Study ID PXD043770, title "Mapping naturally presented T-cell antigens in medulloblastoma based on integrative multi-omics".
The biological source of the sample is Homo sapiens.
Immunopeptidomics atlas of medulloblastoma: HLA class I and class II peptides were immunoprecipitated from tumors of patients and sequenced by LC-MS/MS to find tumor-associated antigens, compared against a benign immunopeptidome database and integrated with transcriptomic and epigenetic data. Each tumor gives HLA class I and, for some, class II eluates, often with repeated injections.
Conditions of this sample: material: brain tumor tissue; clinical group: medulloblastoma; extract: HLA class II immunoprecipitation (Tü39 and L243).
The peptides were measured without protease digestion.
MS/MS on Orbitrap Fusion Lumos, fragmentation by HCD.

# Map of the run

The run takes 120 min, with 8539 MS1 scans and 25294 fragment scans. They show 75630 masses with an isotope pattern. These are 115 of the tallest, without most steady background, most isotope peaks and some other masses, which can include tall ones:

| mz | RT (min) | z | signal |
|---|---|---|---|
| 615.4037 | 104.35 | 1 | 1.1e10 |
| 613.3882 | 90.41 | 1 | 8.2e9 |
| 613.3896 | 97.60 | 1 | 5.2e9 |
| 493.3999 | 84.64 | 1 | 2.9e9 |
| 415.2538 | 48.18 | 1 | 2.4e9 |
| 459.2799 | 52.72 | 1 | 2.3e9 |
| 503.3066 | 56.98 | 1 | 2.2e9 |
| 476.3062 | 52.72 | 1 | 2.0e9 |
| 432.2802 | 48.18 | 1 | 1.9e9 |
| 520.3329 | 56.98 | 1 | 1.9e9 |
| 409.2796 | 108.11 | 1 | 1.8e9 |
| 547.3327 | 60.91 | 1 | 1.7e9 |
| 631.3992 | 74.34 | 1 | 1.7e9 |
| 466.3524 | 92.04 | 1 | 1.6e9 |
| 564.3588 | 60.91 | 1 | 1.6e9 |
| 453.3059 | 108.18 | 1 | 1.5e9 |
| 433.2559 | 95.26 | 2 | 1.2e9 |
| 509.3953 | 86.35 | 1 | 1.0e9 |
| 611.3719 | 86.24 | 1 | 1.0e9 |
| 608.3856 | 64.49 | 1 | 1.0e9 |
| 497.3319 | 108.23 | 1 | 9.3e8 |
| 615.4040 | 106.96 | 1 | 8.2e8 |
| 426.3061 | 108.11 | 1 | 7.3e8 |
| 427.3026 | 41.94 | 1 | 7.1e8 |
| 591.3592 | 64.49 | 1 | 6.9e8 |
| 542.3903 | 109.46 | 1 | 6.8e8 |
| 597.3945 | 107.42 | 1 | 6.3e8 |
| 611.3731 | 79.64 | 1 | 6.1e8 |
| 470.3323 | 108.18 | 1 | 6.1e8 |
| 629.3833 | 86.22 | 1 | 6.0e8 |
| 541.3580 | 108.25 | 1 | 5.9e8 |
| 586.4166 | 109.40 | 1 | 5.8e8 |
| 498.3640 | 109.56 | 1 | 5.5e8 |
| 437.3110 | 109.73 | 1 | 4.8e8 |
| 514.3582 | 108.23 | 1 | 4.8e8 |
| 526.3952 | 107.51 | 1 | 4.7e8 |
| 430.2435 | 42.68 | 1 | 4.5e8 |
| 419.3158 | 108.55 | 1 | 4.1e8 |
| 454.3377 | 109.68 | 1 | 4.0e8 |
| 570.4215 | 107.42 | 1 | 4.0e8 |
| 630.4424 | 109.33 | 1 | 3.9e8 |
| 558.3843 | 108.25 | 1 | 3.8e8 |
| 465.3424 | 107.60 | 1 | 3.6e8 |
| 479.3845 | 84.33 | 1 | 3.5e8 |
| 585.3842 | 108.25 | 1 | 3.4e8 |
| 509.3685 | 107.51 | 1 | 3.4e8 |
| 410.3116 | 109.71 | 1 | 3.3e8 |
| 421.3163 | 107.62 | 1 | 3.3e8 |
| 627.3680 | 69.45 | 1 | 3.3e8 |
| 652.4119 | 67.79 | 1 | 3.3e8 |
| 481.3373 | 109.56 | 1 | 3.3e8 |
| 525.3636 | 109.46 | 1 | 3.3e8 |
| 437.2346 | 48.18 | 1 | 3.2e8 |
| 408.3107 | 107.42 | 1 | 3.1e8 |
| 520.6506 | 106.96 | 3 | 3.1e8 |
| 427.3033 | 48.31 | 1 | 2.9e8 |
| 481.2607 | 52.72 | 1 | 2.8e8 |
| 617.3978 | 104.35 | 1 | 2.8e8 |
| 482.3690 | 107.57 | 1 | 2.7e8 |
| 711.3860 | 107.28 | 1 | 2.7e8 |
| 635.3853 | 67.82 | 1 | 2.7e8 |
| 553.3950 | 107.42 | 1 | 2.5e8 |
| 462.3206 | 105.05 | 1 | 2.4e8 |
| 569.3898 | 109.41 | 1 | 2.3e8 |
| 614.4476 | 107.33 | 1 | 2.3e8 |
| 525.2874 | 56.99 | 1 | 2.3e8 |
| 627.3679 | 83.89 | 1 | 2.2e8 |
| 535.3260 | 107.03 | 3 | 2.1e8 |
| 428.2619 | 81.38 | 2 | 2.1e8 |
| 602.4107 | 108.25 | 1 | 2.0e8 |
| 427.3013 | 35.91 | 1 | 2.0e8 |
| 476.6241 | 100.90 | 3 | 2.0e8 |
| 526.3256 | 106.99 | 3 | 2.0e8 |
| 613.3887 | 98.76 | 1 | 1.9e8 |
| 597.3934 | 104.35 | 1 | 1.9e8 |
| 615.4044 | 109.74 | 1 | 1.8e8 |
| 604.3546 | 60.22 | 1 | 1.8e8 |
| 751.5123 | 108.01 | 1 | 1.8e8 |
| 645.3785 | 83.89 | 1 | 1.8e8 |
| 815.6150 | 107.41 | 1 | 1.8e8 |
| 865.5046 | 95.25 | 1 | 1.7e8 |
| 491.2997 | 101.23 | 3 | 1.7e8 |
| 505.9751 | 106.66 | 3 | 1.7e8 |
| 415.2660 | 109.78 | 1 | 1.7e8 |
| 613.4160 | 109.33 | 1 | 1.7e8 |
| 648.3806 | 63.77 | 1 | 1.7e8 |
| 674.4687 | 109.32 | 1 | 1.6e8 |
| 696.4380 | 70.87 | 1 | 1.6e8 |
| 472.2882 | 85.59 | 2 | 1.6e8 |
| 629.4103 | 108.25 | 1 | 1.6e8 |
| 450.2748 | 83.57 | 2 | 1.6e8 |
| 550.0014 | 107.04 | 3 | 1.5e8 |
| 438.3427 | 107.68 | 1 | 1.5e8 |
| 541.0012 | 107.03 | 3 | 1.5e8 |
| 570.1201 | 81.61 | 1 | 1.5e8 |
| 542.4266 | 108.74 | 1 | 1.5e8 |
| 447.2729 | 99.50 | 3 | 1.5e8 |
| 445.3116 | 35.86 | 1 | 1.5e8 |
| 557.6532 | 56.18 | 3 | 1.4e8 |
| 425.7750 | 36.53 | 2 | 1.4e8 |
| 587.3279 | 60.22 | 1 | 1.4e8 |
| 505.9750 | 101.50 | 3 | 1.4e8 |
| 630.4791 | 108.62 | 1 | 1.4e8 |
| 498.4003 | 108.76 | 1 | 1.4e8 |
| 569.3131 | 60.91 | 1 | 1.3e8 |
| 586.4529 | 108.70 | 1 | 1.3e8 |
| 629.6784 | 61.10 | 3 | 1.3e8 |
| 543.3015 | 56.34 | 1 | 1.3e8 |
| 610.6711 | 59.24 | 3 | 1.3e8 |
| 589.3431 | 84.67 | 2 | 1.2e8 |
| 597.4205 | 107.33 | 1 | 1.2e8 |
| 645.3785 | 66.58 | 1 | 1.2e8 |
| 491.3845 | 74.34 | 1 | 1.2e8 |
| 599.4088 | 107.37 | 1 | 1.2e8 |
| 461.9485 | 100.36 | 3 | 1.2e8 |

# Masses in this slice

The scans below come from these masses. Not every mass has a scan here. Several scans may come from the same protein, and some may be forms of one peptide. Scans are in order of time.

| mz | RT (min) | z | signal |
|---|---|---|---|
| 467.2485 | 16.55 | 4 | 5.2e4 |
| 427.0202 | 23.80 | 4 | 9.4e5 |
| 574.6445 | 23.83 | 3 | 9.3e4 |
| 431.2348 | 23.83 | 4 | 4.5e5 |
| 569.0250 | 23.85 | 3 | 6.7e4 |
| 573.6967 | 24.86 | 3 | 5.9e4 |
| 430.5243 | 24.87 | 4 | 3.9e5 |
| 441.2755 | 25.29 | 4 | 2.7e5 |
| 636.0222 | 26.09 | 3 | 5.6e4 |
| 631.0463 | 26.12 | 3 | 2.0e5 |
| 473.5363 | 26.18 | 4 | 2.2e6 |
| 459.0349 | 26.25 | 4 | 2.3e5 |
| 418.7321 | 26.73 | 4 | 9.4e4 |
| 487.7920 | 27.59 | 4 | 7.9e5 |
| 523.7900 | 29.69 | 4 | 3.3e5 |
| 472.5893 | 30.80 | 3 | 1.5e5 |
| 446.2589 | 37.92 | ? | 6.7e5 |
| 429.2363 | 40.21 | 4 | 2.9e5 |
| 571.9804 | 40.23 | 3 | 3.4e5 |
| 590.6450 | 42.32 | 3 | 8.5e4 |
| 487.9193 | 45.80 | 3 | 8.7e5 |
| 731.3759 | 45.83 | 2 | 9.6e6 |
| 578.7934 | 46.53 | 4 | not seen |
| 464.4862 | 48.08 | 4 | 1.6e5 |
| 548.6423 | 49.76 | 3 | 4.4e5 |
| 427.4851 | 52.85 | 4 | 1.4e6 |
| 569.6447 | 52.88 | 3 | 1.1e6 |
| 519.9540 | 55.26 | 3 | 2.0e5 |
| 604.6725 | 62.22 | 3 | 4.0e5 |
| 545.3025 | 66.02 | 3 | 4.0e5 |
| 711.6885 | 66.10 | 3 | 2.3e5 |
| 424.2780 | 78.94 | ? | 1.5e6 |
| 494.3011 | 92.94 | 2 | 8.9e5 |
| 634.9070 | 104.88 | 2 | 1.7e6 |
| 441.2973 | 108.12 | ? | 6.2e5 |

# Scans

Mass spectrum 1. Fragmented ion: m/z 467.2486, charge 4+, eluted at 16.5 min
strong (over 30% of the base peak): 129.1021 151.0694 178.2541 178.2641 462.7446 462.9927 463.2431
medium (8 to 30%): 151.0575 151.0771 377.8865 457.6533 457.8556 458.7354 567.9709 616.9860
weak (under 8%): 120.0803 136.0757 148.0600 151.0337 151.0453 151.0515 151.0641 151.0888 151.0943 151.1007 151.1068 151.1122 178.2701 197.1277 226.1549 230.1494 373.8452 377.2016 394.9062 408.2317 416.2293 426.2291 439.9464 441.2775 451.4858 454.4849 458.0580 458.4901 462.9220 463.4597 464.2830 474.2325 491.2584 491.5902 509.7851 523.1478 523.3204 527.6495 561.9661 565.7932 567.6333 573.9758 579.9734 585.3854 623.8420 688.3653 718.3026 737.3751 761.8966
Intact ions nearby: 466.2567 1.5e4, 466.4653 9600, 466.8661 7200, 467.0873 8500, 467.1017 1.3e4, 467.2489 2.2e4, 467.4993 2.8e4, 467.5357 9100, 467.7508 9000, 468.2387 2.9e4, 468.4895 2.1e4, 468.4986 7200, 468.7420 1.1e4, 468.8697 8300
Assignment: QSKFEDLNKRKDTKE
Probability correct: 99%
From: Guanine nucleotide-binding protein G(i) subunit alpha-2 (GNAI2, P04899)
Ions assigned:
120.08	imm F
148.06	y1
377.20	y3
377.89	y9+++
462.74	precursor-H2O++++
462.99	precursor-NH3++++
463.24	precursor-NH3++++ isotope
474.23	b4-NH3
491.26	b4
509.79	y8++
579.97	y14+++
688.37	y11++
718.30	b6-NH3
761.90	y12++

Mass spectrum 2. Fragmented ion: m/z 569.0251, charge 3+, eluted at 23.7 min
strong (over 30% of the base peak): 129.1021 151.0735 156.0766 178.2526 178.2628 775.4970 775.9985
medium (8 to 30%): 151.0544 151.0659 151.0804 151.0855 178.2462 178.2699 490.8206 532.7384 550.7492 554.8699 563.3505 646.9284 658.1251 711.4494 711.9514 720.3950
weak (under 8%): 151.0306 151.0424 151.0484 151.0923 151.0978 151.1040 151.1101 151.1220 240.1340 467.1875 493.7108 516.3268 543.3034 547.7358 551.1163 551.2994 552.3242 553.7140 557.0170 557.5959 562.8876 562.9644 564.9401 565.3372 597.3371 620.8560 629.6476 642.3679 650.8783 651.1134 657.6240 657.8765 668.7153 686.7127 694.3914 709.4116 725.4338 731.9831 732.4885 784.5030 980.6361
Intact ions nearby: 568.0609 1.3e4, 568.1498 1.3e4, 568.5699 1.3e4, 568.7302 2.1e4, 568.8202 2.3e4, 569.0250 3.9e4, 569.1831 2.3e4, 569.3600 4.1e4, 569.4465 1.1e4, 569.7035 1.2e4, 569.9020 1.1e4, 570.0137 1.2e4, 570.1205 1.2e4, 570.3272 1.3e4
Assignment: GGQKVRLLKKALEKH
Probability correct: 90%
From: Procollagen-lysine,2-oxoglutarate 5-dioxygenase 1 (PLOD1, Q02809)
Ions assigned:
156.08	y1
490.82	b9++
554.87	b10++
563.35	precursor-NH3+++
597.34	y5
646.93	b12++
711.45	b13++
711.95	b13++ isotope
725.43	y6
731.98	y12++
775.50	b14++
776.00	b14++ isotope
980.64	b9

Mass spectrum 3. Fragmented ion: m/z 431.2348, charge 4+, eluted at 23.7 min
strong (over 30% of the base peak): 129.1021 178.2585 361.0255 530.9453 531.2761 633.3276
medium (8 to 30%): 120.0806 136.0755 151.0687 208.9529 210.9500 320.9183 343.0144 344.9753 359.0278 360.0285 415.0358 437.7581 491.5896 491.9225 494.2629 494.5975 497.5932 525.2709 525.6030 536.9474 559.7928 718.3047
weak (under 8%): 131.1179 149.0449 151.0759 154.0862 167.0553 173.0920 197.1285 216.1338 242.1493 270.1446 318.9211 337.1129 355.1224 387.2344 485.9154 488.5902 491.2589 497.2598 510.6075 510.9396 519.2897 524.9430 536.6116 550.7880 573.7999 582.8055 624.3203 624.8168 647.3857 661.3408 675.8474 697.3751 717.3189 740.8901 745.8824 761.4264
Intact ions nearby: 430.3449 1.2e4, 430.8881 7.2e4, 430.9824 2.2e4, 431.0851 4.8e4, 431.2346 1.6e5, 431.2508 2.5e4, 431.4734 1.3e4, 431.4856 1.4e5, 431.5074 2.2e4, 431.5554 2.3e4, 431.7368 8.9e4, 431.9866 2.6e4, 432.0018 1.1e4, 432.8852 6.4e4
Assignment: IQSKFEDLNKRKDT
Probability correct: 99%
From: Guanine nucleotide-binding protein G(i) subunit alpha-2 (GNAI2, P04899)
Ions assigned:
120.08	imm F
173.09	y3-H2O++
242.15	b2
437.76	y7++
494.26	y12+++
494.60	y12+++ isotope
519.29	y4
536.95	y13+++
550.79	y9-H2O++
559.79	y9++
624.32	y10-H2O++
624.82	y10-NH3++
633.33	y10++
647.39	y5
697.38	y11++
740.89	y12++
761.43	y6

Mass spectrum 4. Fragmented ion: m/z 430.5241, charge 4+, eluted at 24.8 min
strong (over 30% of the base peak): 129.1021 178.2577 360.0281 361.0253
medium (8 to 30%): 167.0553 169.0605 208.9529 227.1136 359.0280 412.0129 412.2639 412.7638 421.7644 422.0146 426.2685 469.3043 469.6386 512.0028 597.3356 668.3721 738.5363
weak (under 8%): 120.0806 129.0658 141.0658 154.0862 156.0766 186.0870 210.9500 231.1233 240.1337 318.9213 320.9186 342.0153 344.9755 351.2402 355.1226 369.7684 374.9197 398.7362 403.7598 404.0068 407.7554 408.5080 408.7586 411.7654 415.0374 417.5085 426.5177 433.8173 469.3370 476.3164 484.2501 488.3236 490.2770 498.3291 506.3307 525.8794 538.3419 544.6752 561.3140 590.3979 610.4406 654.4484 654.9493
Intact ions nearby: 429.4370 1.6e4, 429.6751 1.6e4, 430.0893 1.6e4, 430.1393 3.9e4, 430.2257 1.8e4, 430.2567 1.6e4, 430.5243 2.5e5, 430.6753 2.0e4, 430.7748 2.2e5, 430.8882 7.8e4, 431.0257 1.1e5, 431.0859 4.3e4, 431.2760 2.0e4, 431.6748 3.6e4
Assignment: GQKVRLLKKALEKHA
Probability correct: 99%
From: Procollagen-lysine,2-oxoglutarate 5-dioxygenase 1 (PLOD1, Q02809)
Ions assigned:
169.06	b2-NH3
186.09	b2
227.11	y2
351.24	b9+++
374.92	b10+++
398.74	y7++
426.27	precursor-NH3++++
426.52	precursor-NH3++++ isotope
469.30	y12+++
469.64	y12+++ isotope
484.25	y4
498.33	b13+++
512.00	y13+++
597.34	y5
668.37	y6

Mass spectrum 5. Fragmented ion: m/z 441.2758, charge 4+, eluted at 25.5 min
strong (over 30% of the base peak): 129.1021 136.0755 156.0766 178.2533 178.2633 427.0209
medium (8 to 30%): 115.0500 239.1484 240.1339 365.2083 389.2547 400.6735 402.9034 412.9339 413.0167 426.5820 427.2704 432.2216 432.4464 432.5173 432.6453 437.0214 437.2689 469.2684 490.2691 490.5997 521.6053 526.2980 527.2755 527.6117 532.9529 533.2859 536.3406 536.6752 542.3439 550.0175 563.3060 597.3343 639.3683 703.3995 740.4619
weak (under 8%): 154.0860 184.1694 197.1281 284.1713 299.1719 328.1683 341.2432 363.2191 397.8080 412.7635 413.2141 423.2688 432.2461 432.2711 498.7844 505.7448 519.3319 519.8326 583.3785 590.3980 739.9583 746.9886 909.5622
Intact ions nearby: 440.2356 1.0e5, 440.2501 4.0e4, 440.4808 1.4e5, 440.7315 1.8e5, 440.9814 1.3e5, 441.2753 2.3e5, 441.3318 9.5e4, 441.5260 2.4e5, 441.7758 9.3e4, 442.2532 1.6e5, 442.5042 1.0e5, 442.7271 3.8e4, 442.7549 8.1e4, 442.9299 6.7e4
Against scan 2, the neutral mass is about 57.02 Da heavier. The peaks in common include scan 2's y1 and y5. Shifted by that mass, divided by the ion's charge: scan 2's b9++ to 519.33 (b10++ here), b10++ to 583.38 (b11++ here), b13++ to 739.96 (b14++ here).
Assignment: GGGQKVRLLKKALEKH
Probability correct: 99%
From: Procollagen-lysine,2-oxoglutarate 5-dioxygenase 1 (PLOD1, Q02809)
Ions assigned:
115.05	b2
156.08	y1
284.17	y2
299.17	y5++
363.22	y6++
389.25	b11+++
412.76	y14++++
412.93	b12+++
413.02	y14++++ isotope
413.21	y3
427.02	y15++++
427.27	y7++
437.02	precursor-NH3++++
437.27	precursor-NH3++++ isotope
519.33	b10++
526.30	y4
536.34	b15+++
536.68	b15+++ isotope
550.02	y14+++
583.38	b11++
597.33	y5
739.96	b14++
740.46	b14++ isotope
909.56	b9

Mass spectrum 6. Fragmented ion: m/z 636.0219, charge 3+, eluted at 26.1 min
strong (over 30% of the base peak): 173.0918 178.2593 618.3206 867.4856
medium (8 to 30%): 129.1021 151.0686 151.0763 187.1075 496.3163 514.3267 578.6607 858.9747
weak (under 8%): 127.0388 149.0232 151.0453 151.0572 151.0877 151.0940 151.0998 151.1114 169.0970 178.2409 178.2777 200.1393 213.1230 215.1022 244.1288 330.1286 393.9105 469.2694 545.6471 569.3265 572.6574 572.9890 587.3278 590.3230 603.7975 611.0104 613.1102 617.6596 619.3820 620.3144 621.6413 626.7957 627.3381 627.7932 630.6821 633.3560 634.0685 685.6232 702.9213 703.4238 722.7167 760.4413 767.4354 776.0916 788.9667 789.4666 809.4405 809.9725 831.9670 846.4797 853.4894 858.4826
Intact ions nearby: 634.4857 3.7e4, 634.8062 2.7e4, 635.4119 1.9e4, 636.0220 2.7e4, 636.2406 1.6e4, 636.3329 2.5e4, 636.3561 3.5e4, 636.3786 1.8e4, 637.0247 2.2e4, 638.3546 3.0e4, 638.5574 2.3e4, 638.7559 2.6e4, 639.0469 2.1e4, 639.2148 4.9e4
Assignment: DVDTKLKRLHKAQEAPG
Probability correct: 90%
From: Multimerin-2 (MMRN2, Q9H8L6)
Ions assigned:
173.09	y2
187.11	a2
215.10	b2
244.13	y3
330.13	b3
788.97	y14++
789.47	y14++ isotope
831.97	b14++
846.48	y15++
858.48	b15-H2O++
858.97	b15-NH3++
867.49	b15++

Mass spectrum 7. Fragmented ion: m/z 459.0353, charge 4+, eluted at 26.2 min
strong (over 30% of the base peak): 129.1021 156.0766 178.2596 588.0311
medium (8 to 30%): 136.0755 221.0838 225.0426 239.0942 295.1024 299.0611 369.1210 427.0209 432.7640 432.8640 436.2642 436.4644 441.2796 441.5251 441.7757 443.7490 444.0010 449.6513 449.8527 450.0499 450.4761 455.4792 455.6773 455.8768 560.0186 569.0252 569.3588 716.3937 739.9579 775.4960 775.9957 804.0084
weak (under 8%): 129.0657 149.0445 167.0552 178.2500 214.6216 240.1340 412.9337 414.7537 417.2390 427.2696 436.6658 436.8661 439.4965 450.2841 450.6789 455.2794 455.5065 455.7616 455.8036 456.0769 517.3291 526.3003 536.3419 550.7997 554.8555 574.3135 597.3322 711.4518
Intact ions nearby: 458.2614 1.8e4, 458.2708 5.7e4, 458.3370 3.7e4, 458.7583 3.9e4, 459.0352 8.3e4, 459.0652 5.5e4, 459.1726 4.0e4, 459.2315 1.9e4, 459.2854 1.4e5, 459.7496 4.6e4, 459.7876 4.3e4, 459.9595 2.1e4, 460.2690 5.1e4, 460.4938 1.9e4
Relative to scan 5, the neutral mass is about 71.04 Da heavier. Recurring here: that scan's y1, y4, y5, y7++ and y15++++. Shifted by that mass, divided by the ion's charge: that scan's b10++ to 554.86 (b11++ here), b11+++ to 412.93 (b12+++ here), b15+++ to 560.02 (b16+++ here).
Assignment: AGGGQKVRLLKKALEKH
Probability correct: 98%
From: Procollagen-lysine,2-oxoglutarate 5-dioxygenase 1 (PLOD1, Q02809)
Ions assigned:
129.07	b2
156.08	y1
412.93	b12+++
427.02	y15++++
427.27	y7++
517.33	b15+++
526.30	y4
554.86	b11++
560.02	b16+++
569.03	y15+++
569.36	y15+++ isotope
588.03	y16+++
597.33	y5

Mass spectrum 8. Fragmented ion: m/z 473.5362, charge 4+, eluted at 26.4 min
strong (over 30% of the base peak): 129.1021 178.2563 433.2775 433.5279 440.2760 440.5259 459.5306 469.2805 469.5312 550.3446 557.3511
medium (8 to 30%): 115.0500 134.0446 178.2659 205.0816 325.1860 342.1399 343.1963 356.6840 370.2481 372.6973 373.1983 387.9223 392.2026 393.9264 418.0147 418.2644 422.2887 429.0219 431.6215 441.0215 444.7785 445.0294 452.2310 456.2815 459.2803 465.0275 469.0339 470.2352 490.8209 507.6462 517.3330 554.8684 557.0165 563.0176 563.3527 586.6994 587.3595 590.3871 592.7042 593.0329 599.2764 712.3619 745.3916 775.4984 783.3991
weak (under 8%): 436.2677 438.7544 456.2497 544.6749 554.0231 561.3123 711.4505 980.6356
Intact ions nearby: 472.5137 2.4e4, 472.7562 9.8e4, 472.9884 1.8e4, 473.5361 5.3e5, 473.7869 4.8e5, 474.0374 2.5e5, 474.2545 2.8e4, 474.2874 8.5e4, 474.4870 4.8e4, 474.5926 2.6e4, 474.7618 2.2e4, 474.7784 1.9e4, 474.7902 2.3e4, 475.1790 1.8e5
Against scan 2, this peptide measures about 186.06 Da heavier. Recurring here: scan 2's b9, b9++, b10++, b13++ and b14++. Shifted by that mass: that scan's y1 to 342.14 (y3 here), y5 to 783.40 (y7 here).
Assignment: GGQKVRLLKKALEKHAD
Probability correct: 99%
From: Procollagen-lysine,2-oxoglutarate 5-dioxygenase 1 (PLOD1, Q02809)
Ions assigned:
115.05	b2
134.04	y1
205.08	y2
342.14	y3
356.68	y6++
370.25	b10+++
392.20	y7++
393.93	b11+++
418.26	b8-NH3++
431.62	b12+++
456.25	y8++
459.28	y16++++
459.53	y16++++ isotope
469.03	precursor-H2O++++
469.28	precursor-NH3++++
469.53	precursor-NH3++++ isotope
470.24	y4
490.82	b9++
507.65	y13+++
517.33	b14+++
550.34	y14+++
554.87	b10++
563.02	b15+++
563.35	b15+++ isotope
586.70	b16+++
590.39	b11++
593.03	y15+++
599.28	y5
711.45	b13++
712.36	y6
775.50	b14++
783.40	y7
980.64	b9

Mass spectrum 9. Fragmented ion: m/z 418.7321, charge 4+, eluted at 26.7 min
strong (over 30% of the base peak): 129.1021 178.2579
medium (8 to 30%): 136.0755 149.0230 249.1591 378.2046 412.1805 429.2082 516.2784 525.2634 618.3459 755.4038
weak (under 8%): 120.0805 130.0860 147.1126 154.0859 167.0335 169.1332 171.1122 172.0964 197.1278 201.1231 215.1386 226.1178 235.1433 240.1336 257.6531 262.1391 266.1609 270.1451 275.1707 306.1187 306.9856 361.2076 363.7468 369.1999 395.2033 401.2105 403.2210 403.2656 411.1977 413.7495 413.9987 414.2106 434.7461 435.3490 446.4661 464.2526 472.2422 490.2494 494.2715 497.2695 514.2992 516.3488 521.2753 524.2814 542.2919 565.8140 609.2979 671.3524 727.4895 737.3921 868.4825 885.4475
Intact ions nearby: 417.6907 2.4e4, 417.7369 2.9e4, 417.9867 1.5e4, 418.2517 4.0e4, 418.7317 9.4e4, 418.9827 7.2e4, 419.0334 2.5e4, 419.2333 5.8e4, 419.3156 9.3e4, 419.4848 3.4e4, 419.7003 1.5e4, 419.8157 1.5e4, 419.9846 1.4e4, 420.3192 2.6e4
Assignment: QKGDIVYIHKEVDK
Probability correct: 99%
From: Vinexin (SORBS3, O60504)
Ions assigned:
120.08	b2-H2O++
129.10	y1-H2O
130.09	y1-NH3
136.08	imm Y
147.11	y1
240.13	b2-NH3
262.14	y2
266.16	internal HK
361.21	y3
369.20	y6-H2O++
378.20	y6++
395.20	internal HKE
401.21	a4
411.20	b4-H2O
412.18	b4-NH3
414.21	internal YIH
429.21	b4
434.75	y7++
472.24	y4-H2O
490.25	y4
494.27	internal HKEV
514.30	a5
516.28	y8++
524.28	b5-H2O
525.26	b5-NH3
542.29	b5
565.81	y9++
618.35	y5
671.35	y11-NH3++
737.39	y6-H2O
755.40	y6
868.48	y7

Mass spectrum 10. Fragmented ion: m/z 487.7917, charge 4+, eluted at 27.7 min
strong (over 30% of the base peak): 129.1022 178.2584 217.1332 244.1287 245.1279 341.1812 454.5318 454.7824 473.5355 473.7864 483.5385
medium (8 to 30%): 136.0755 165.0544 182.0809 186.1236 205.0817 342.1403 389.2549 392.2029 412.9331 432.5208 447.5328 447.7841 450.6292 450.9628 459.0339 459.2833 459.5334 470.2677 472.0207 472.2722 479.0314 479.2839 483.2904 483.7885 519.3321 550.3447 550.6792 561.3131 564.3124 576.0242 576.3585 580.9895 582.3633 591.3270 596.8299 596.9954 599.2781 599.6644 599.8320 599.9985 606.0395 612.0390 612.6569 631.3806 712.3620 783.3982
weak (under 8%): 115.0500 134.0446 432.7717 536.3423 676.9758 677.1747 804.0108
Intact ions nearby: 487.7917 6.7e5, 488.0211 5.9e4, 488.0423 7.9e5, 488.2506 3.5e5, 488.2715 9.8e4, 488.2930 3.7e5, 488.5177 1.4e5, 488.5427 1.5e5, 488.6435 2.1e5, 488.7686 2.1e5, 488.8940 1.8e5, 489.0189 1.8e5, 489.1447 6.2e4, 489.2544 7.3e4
Relative to scan 8, the neutral mass is about 57.02 Da heavier. Shared peaks include scan 8's y2, y3, y5, y6, y7, y7++, y14+++ and y16++++. Moved by the same mass, divided by the ion's charge: scan 8's b9++ to 519.33 (b10++ here), b10+++ to 389.25 (b11+++ here), b11+++ to 412.93 (b12+++ here), b12+++ to 450.63 (b13+++ here), b14++ to 804.01 (b15++ here).
Assignment: GGGQKVRLLKKALEKHAD
Probability correct: 99%
From: Procollagen-lysine,2-oxoglutarate 5-dioxygenase 1 (PLOD1, Q02809)
Ions assigned:
115.05	b2
134.04	y1
205.08	y2
342.14	y3
389.25	b11+++
392.20	y7++
412.93	b12+++
450.63	b13+++
450.96	b13+++ isotope
459.28	y16++++
459.53	y16++++ isotope
473.54	y17++++
473.79	y17++++ isotope
483.29	precursor-H2O++++
483.54	precursor-NH3++++
483.79	precursor-NH3++++ isotope
519.33	b10++
536.34	b15+++
550.34	y14+++
550.68	y14+++ isotope
599.28	y5
612.04	y16+++
712.36	y6
783.40	y7
804.01	b15++

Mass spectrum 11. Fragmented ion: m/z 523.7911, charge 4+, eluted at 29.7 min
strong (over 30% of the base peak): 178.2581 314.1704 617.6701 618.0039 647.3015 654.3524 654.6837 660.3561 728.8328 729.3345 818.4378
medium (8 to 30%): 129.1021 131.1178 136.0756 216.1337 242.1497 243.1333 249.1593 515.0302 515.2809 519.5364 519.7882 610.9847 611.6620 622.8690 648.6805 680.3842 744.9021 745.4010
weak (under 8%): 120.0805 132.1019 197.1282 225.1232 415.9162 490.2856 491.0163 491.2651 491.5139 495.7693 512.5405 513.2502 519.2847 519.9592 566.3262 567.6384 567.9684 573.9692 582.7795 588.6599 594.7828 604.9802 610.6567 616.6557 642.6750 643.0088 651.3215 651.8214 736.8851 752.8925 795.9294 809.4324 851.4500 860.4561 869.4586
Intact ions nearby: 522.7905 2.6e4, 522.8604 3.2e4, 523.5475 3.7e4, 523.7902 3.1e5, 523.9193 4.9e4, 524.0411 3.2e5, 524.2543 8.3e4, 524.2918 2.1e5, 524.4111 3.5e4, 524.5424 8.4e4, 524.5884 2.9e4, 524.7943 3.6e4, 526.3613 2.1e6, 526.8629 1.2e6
Against scan 3, the neutral mass is about 370.23 Da heavier. The peaks in common include that scan's b2. Moved by the same mass, divided by the ion's charge: that scan's y7++ to 622.87 (y10++ here), y9++ to 744.90 (y12++ here), y10++ to 818.44 (y13++ here), y12+++ to 617.67 (y15+++ here), y13+++ to 660.36 (y16+++ here).
Assignment: IQSKFEDLNKRKDTKEI
Probability correct: 99%
From: Guanine nucleotide-binding protein G(i) subunit alpha-2 (GNAI2, P04899)
Ions assigned:
120.08	imm F
132.10	y1
225.12	b2-NH3
242.15	b2
243.13	y2-H2O
490.29	y4
519.28	precursor-H2O++++
519.54	precursor-NH3++++
519.79	precursor-NH3++++ isotope
566.33	y9++
588.66	y14+++
617.67	y15+++
618.00	y15+++ isotope
622.87	y10++
654.35	b16+++
654.68	b16+++ isotope
660.36	y16+++
744.90	y12++
745.40	y12++ isotope
809.43	y13-H2O++
818.44	y13++

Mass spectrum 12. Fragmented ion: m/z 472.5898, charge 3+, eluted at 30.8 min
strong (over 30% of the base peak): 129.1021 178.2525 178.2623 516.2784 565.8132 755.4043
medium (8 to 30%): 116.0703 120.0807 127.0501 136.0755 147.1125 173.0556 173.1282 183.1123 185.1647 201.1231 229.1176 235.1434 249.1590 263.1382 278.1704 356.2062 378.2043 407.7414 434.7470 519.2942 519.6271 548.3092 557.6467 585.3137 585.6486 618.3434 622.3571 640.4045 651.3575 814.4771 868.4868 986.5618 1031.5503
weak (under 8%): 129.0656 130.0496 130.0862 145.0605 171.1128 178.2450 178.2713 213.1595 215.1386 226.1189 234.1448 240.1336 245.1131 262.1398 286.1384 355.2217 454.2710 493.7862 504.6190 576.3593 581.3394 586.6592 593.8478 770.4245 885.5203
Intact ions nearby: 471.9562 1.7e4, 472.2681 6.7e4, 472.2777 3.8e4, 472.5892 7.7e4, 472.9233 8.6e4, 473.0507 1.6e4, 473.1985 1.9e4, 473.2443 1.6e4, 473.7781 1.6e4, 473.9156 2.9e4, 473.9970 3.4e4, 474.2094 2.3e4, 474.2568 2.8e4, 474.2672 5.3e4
Relative to scan 9, the neutral mass is about 256.15 Da lighter. Shared peaks include scan 9's y2, y5, y6, y6++, y7, y7++, y8++ and y9++. Shifted by that mass: that scan's b4 to 173.06 (b2 here), b5 to 286.14 (b3 here).
Assignment: GDIVYIHKEVDK
Probability correct: 99%
From: Vinexin (SORBS3, O60504)
Ions assigned:
129.10	y1-H2O
130.09	y1-NH3
136.08	imm Y
145.06	a2
147.11	y1
173.06	b2
245.11	y2-NH3
262.14	y2
286.14	b3
378.20	y6++
434.75	y7++
516.28	y8++
565.81	y9++
618.34	y5
622.36	y10++
755.40	y6
868.49	y7
1031.55	y8

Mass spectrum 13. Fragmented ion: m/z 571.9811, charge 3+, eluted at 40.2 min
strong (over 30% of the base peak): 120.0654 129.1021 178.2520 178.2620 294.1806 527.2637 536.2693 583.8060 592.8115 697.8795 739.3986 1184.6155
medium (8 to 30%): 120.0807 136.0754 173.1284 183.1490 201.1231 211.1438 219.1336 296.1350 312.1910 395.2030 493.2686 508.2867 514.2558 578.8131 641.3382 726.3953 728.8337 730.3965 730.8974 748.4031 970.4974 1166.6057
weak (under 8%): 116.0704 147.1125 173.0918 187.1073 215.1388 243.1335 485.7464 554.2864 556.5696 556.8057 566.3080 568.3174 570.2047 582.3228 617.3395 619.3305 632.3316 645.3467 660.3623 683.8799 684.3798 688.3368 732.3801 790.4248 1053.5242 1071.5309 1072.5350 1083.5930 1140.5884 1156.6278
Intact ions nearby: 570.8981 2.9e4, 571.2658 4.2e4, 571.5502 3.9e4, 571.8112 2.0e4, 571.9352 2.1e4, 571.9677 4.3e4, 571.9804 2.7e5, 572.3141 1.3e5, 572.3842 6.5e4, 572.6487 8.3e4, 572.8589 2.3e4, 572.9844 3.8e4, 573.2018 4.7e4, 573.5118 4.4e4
Assignment: GTHVIHSTHTLPLTVT
Probability correct: 99%
From: Latent-transforming growth factor beta-binding protein 1 (LTBP1, Q14766)
Ions assigned:
120.07	y1
183.15	internal LP-CO
201.12	y2-H2O
211.14	internal LP
215.14	internal TL
219.13	y2
294.18	internal TLP-H2O
296.14	b3
312.19	internal TLP
395.20	b4
485.75	b9++
508.29	b5
527.26	b10-H2O++
536.27	b10++
566.31	precursor-NH3+++
583.81	b11-H2O++
592.81	b11++
632.33	b12-H2O++
641.34	b12++
645.35	b6
660.36	y12++
697.88	b13++
732.38	b7
739.40	b14-H2O++
748.40	b14++
1053.52	b10-H2O
1071.53	b10
1072.54	b10 isotope
1156.63	a11
1166.61	b11-H2O
1184.62	b11

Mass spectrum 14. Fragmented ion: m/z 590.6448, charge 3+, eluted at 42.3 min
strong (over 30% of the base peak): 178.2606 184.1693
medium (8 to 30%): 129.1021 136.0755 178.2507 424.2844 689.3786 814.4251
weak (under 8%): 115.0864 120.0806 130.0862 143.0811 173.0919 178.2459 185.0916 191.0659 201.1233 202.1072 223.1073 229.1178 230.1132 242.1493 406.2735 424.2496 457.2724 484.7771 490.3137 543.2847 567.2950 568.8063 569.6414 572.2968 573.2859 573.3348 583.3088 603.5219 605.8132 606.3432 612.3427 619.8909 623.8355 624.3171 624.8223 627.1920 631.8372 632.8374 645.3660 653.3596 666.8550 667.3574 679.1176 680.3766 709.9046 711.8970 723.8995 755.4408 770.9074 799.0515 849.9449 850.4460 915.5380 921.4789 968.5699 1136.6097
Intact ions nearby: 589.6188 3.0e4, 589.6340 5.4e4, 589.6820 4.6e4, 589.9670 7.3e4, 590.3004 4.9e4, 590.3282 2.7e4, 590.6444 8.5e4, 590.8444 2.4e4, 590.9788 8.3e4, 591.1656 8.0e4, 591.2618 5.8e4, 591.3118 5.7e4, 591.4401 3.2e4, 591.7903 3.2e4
Assignment: AASYIQSKFEDLNKR
Probability correct: 99%
From: Guanine nucleotide-binding protein G(i) subunit alpha-2 (GNAI2, P04899)
Ions assigned:
115.09	a2
120.08	imm F
136.08	imm Y
143.08	b2
230.11	b3
543.28	y13+++
568.81	y9++
623.84	y10-H2O++
624.32	y10-NH3++
624.82	y10-NH3++ isotope
632.84	y10++
645.37	y5
680.38	y11-H2O++
689.38	y11++
770.91	y12++
814.43	y13++
849.94	y14++
850.45	y14++ isotope
921.48	y7
1136.61	y9

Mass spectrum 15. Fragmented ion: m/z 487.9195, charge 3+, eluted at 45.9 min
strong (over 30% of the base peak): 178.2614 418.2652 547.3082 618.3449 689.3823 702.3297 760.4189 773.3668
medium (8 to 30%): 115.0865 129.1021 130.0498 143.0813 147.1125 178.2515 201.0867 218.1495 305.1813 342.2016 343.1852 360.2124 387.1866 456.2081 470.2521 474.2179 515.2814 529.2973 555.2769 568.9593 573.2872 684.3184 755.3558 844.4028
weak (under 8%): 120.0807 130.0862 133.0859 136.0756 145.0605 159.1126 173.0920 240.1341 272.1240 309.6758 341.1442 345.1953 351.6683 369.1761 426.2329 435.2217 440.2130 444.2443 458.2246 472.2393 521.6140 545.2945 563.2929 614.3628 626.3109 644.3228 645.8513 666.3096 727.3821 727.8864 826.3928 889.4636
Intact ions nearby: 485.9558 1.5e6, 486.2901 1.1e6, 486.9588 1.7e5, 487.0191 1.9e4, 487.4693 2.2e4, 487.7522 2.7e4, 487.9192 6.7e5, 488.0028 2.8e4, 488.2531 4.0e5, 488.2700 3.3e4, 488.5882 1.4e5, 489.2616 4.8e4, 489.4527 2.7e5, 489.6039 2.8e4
Assignment: (+42.01)-SEKSVEAAAELSAK
Probability correct: 99%
From: Parathymosin (PTMS, P20962)
Ions assigned:
115.09	internal AA-CO
129.10	y1-H2O
130.05	b1
130.09	y1-NH3
143.08	internal AA
147.11	y1
173.09	internal EA-CO
201.09	internal EA
218.15	y2
272.12	internal EAA
305.18	y3
309.68	y6++
345.20	y7++
351.67	b6++
369.18	b3-H2O
387.19	b3
418.27	y4
444.24	internal EKSV
456.21	b4-H2O
458.22	b9++
474.22	b4
529.30	y5-H2O
545.29	a5
547.31	y5
555.28	b5-H2O
573.29	b5
618.34	y6
684.32	b6-H2O
689.38	y7
702.33	b6
755.36	b7-H2O
760.42	y8
773.37	b7
826.39	b8-H2O
844.40	b8
889.46	y9

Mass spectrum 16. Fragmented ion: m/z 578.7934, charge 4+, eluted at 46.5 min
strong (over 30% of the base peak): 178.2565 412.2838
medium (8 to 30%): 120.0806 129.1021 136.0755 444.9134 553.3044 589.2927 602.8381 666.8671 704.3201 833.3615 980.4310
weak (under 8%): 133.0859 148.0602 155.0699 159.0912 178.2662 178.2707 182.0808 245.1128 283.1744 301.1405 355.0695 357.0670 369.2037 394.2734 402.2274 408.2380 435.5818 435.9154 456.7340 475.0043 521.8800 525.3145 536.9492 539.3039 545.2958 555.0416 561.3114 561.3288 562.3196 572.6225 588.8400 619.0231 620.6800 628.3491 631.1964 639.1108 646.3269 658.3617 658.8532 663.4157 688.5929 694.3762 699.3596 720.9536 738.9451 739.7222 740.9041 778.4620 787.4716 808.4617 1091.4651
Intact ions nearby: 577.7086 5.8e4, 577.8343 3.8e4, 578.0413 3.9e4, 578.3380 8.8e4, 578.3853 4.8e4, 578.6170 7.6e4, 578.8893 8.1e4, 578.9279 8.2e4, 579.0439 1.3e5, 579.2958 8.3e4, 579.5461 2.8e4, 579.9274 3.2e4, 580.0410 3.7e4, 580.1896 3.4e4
Assignment: TRRPRGFAYVQFEDVRDAE
Probability correct: 90%
From: Serine/arginine-rich splicing factor 10 (SRSF10, O75494) (or a close relative)
Ions assigned:
120.08	imm F
136.08	imm Y
148.06	y1
369.20	b9+++
402.23	b10+++
444.91	b11+++
536.95	b13+++
553.30	b9++
589.29	y5
602.84	b10++
666.87	b11++
704.32	y6
833.36	y7
980.43	y8
1091.47	y9-NH3

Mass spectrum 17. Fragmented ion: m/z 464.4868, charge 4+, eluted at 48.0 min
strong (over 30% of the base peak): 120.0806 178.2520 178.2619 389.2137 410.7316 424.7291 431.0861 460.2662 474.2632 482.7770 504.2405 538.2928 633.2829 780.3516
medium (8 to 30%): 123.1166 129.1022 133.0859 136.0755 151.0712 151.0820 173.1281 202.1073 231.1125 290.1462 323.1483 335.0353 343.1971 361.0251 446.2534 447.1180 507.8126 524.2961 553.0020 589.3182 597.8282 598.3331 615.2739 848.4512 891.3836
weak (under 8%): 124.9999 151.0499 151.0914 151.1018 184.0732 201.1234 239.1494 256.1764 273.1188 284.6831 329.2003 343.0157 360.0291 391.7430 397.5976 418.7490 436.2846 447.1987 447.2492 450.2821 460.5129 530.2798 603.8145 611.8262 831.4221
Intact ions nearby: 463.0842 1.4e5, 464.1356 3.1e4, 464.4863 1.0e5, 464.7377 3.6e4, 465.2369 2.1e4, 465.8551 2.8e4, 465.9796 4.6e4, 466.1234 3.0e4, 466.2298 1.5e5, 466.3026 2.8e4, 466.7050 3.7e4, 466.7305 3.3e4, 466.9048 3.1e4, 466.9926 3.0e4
Assignment: RPRGFAYVQFEDVRD
Probability correct: 99%
From: Serine/arginine-rich splicing factor 10 (SRSF10, O75494) (or a close relative)
Ions assigned:
120.08	imm F
136.08	imm Y
256.18	internal VR
273.12	y2-NH3
290.15	y2
343.20	b6++
389.21	y3
424.73	b7++
474.26	b8++
504.24	y4
538.29	b9++
611.83	b10++
615.27	y5-H2O
633.28	y5
780.35	y6
831.42	b7-NH3
848.45	b7
891.38	y7-NH3

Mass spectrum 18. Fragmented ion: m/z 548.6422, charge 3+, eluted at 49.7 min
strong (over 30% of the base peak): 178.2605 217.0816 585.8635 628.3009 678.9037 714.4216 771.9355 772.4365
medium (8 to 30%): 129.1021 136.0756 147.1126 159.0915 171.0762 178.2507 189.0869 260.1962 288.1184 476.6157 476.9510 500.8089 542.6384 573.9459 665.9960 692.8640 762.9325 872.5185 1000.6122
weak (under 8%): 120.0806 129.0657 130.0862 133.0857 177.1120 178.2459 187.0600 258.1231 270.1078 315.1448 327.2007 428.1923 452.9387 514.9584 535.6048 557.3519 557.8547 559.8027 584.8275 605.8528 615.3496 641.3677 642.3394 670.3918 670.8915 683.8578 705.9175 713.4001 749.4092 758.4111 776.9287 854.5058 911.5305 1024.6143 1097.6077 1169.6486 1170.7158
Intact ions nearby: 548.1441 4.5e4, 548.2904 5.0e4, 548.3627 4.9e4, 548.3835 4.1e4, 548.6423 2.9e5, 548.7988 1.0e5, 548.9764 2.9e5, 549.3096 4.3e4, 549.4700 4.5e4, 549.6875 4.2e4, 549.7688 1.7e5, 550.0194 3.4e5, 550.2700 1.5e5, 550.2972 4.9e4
Assignment: TDAWGIKVERVEIK
Probability correct: 99%
From: Stomatin (STOM, P27105)
Ions assigned:
129.10	y1-H2O
130.09	y1-NH3
147.11	y1
159.09	imm W
189.09	a2
217.08	b2
258.12	internal AW
260.20	y2
270.11	b3-H2O
288.12	b3
315.14	internal AWG
452.94	y11+++
476.62	y12+++
476.95	y12+++ isotope
500.81	y8++
514.96	y13+++
542.64	precursor-H2O+++
557.35	y9++
557.85	y9++ isotope
585.86	y10++
670.39	y11-NH3++
670.89	y11-NH3++ isotope
678.90	y11++
683.86	b12-H2O++
692.86	b12++
714.42	y12++
749.41	b13++
762.93	y13-H2O++
771.94	y13++
772.44	y13++ isotope
854.51	y7-H2O
872.52	y7
1000.61	y8
1170.72	y10

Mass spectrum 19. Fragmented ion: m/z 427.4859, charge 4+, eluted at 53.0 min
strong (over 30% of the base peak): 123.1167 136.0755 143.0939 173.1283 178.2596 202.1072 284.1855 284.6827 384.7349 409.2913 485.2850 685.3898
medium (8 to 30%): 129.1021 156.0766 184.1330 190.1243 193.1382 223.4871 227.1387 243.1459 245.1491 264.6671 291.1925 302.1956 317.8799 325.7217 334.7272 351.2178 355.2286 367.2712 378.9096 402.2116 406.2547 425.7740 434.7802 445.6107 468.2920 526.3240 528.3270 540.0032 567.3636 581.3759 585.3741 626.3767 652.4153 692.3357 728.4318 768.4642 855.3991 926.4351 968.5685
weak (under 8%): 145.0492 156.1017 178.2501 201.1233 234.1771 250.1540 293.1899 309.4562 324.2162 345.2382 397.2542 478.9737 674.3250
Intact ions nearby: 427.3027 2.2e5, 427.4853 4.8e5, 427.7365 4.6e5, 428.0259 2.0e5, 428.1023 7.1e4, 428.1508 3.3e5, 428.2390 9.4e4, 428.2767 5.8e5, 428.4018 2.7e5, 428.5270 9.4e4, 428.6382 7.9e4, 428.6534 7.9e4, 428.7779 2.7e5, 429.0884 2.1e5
Assignment: TVDARVYSYALALKH
Probability correct: 90%
From: ADP-sugar pyrophosphatase (NUDT5, Q9UKK9)
Ions assigned:
136.08	imm Y
156.08	y1
173.13	a2
201.12	b2
291.19	y5++
397.25	y3
468.29	y4
581.38	y5
652.42	y6

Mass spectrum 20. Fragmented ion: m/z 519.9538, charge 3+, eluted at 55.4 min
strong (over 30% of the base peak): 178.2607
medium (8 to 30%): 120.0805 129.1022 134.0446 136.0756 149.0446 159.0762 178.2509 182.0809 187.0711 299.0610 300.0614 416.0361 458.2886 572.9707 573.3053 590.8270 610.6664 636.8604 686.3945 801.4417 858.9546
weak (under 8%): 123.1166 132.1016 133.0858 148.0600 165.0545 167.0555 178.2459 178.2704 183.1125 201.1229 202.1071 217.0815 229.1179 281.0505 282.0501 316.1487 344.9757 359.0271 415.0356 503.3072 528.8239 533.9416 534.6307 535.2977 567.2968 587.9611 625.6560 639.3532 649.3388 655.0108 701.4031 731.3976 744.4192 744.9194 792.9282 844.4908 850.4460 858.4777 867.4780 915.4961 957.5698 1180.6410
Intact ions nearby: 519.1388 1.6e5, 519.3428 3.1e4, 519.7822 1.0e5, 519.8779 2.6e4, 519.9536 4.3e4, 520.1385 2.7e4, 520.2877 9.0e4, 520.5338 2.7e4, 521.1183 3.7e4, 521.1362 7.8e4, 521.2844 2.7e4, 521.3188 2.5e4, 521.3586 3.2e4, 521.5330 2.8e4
Assignment: DAVTDVIIKNNLKD
Probability correct: 90%
From: Guanine nucleotide-binding protein G(i) subunit alpha-2 (GNAI2, P04899) (or a close relative)
Ions assigned:
134.04	y1
159.08	a2
187.07	b2
528.82	y9++
535.30	b10++
636.86	y11++
686.39	y12++
731.40	y6
844.49	y7
957.57	y8

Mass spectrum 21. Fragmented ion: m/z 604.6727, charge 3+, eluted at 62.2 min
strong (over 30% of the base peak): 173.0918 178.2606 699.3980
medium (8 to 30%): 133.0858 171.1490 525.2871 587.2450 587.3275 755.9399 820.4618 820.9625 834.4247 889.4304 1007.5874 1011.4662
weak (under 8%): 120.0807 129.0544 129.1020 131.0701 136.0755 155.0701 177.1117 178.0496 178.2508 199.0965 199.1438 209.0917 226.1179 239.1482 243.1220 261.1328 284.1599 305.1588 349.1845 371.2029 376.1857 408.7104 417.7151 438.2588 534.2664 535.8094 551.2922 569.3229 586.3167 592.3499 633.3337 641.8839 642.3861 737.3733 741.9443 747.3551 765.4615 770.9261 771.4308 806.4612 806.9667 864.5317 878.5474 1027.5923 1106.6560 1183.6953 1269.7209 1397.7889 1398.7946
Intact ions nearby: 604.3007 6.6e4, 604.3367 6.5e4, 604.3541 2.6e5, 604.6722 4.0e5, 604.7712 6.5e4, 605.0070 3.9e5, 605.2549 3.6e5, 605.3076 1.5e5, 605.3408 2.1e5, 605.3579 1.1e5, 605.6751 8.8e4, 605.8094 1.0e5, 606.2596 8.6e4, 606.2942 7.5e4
Assignment: AGNKYVPRAILVDLEPG
Probability correct: 99%
From: Tubulin beta-2A chain (TUBB2A, Q13885)
Ions assigned:
136.08	imm Y
173.09	y2
371.20	b4
534.27	b5
535.81	b10++
592.35	b11++
633.33	b6
641.88	b12++
642.39	b12++ isotope
699.40	b13++
755.94	b14++
820.46	b15++
820.96	b15++ isotope
1183.70	b11
1397.79	b13
1398.79	b13 isotope

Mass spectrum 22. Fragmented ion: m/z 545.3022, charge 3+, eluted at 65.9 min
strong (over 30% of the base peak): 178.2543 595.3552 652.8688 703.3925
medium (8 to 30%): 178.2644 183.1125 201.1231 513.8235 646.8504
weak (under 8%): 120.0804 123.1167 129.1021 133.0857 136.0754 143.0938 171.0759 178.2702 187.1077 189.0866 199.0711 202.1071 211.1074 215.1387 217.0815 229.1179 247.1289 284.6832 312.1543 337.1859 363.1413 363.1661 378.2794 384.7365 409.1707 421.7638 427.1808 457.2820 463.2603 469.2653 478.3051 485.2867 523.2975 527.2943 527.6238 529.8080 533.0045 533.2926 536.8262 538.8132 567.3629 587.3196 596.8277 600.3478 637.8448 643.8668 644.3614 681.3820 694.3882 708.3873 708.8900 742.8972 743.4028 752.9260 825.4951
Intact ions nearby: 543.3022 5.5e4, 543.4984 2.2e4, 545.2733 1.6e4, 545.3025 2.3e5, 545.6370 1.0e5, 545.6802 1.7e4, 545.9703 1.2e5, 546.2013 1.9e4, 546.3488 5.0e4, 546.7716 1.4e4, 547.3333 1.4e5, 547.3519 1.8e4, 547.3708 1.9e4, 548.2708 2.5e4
Assignment: EVTDYAIARRIVDL
Probability correct: 99%
From: DNA replication licensing factor MCM6 (MCM6, Q14566)
Ions assigned:
136.08	imm Y
189.09	internal TD-CO
199.07	internal TD-H2O
201.12	a2
211.11	b2-H2O
217.08	internal TD
229.12	b2
247.13	y2
312.15	b3-H2O
421.76	y7++
427.18	b4-H2O
469.27	y12+++
478.31	y8++
513.82	y9++
595.36	y10++
643.87	y11-H2O++
644.36	y11-NH3++
652.87	y11++
694.39	b12++
703.39	y12++
742.90	b13-H2O++
743.40	b13-H2O++ isotope
752.93	y13++
825.50	y7-NH3

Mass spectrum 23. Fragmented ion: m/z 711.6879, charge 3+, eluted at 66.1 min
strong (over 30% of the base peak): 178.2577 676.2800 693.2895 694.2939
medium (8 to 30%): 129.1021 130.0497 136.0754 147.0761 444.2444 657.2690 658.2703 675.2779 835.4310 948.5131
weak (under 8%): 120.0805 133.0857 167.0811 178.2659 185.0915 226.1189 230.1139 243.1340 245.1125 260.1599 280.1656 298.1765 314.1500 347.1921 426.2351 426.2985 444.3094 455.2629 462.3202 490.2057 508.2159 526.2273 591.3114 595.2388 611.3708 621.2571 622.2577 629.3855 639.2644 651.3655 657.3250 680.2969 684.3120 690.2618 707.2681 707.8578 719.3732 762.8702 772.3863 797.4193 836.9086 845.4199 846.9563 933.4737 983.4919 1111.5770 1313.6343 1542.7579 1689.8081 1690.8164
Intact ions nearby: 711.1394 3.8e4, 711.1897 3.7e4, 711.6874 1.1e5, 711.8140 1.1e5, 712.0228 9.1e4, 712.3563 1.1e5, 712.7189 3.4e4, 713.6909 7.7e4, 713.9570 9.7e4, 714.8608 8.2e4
Assignment: KTPQGPPEIYSDTQFPSLQ
Probability correct: 99%
From: Protein CDV3 homolog (CDV3, Q9UKY7)
Ions assigned:
120.08	imm F
130.05	y1-NH3
136.08	imm Y
147.08	y1
243.13	y2-NH3
260.16	y2
280.17	internal PSL-H2O
298.18	internal PSL
347.19	y3
426.24	y4-H2O
444.24	y4
455.26	b4
591.31	y5
657.33	b12++
719.37	y6
762.87	b14-H2O++
835.43	b8
948.51	b9
1111.58	b10
1313.63	b12
1689.81	b15
1690.82	b15 isotope

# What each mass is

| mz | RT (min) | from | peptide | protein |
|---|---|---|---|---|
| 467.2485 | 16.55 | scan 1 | QSKFEDLNKRKDTKE | GNAI2 |
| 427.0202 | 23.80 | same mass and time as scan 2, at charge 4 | GGQKVRLLKKALEKH | PLOD1 |
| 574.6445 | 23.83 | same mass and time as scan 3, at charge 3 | IQSKFEDLNKRKDT | GNAI2 |
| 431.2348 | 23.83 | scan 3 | IQSKFEDLNKRKDT | GNAI2 |
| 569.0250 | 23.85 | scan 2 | GGQKVRLLKKALEKH | PLOD1 |
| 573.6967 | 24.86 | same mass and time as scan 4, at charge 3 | GQKVRLLKKALEKHA | PLOD1 |
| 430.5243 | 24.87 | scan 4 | GQKVRLLKKALEKHA | PLOD1 |
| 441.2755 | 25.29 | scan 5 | GGGQKVRLLKKALEKH | PLOD1 |
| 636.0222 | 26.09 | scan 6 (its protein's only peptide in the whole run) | DVDTKLKRLHKAQEAPG | MMRN2 (rests on one peptide) |
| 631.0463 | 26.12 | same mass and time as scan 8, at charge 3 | GGQKVRLLKKALEKHAD | PLOD1 |
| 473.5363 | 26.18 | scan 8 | GGQKVRLLKKALEKHAD | PLOD1 |
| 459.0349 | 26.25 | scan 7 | AGGGQKVRLLKKALEKH | PLOD1 |
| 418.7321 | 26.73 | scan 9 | QKGDIVYIHKEVDK | SORBS3 |
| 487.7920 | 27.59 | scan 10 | GGGQKVRLLKKALEKHAD | PLOD1 |
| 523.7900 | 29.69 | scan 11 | IQSKFEDLNKRKDTKEI | GNAI2 |
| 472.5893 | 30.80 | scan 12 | GDIVYIHKEVDK | SORBS3 |
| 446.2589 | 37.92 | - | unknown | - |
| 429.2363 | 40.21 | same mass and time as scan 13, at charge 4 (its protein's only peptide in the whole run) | GTHVIHSTHTLPLTVT | LTBP1 (rests on one peptide) |
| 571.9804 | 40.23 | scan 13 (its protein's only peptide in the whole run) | GTHVIHSTHTLPLTVT | LTBP1 (rests on one peptide) |
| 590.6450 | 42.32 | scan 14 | AASYIQSKFEDLNKR | GNAI2 |
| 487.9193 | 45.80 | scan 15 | (+42.01)-SEKSVEAAAELSAK | PTMS |
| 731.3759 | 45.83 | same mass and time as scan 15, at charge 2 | (+42.01)-SEKSVEAAAELSAK | PTMS |
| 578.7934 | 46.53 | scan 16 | TRRPRGFAYVQFEDVRDAE | SRSF10 (or a close relative) |
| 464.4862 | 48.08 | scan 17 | RPRGFAYVQFEDVRD | SRSF10 (or a close relative) |
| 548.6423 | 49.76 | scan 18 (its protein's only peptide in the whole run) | TDAWGIKVERVEIK | STOM (rests on one peptide) |
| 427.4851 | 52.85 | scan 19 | TVDARVYSYALALKH | NUDT5 |
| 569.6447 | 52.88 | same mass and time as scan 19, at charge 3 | TVDARVYSYALALKH | NUDT5 |
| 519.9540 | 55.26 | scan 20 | DAVTDVIIKNNLKD | GNAI2 (or a close relative) |
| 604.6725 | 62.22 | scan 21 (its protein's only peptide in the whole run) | AGNKYVPRAILVDLEPG | TUBB2A (rests on one peptide) |
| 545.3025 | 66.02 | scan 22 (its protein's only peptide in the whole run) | EVTDYAIARRIVDL | MCM6 (rests on one peptide) |
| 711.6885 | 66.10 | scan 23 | KTPQGPPEIYSDTQFPSLQ | CDV3 |
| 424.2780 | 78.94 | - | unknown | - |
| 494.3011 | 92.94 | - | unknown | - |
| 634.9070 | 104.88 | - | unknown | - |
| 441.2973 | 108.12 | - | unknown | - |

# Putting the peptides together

- Scans 1, 3, 11, 14 and 20: 5 peptides of Guanine nucleotide-binding protein G(i) subunit alpha-2 (GNAI2, P04899). These scans cover residues 300-320 and 338-351 of its 355 residues. 1 of the peptides could also come from a close relative.
- Scans 2, 4, 5, 7, 8 and 10: 6 peptides of Procollagen-lysine,2-oxoglutarate 5-dioxygenase 1 (PLOD1, Q02809). These scans cover residues 72-90 of its 727 residues.
- Scans 9 and 12: 2 peptides of Vinexin (SORBS3, O60504). These scans cover residues 402-415 of its 671 residues.
- Scans 16 and 17: 2 peptides of Serine/arginine-rich splicing factor 10 (SRSF10, O75494). These scans cover residues 47-65 of its 262 residues. Each could also come from a close relative.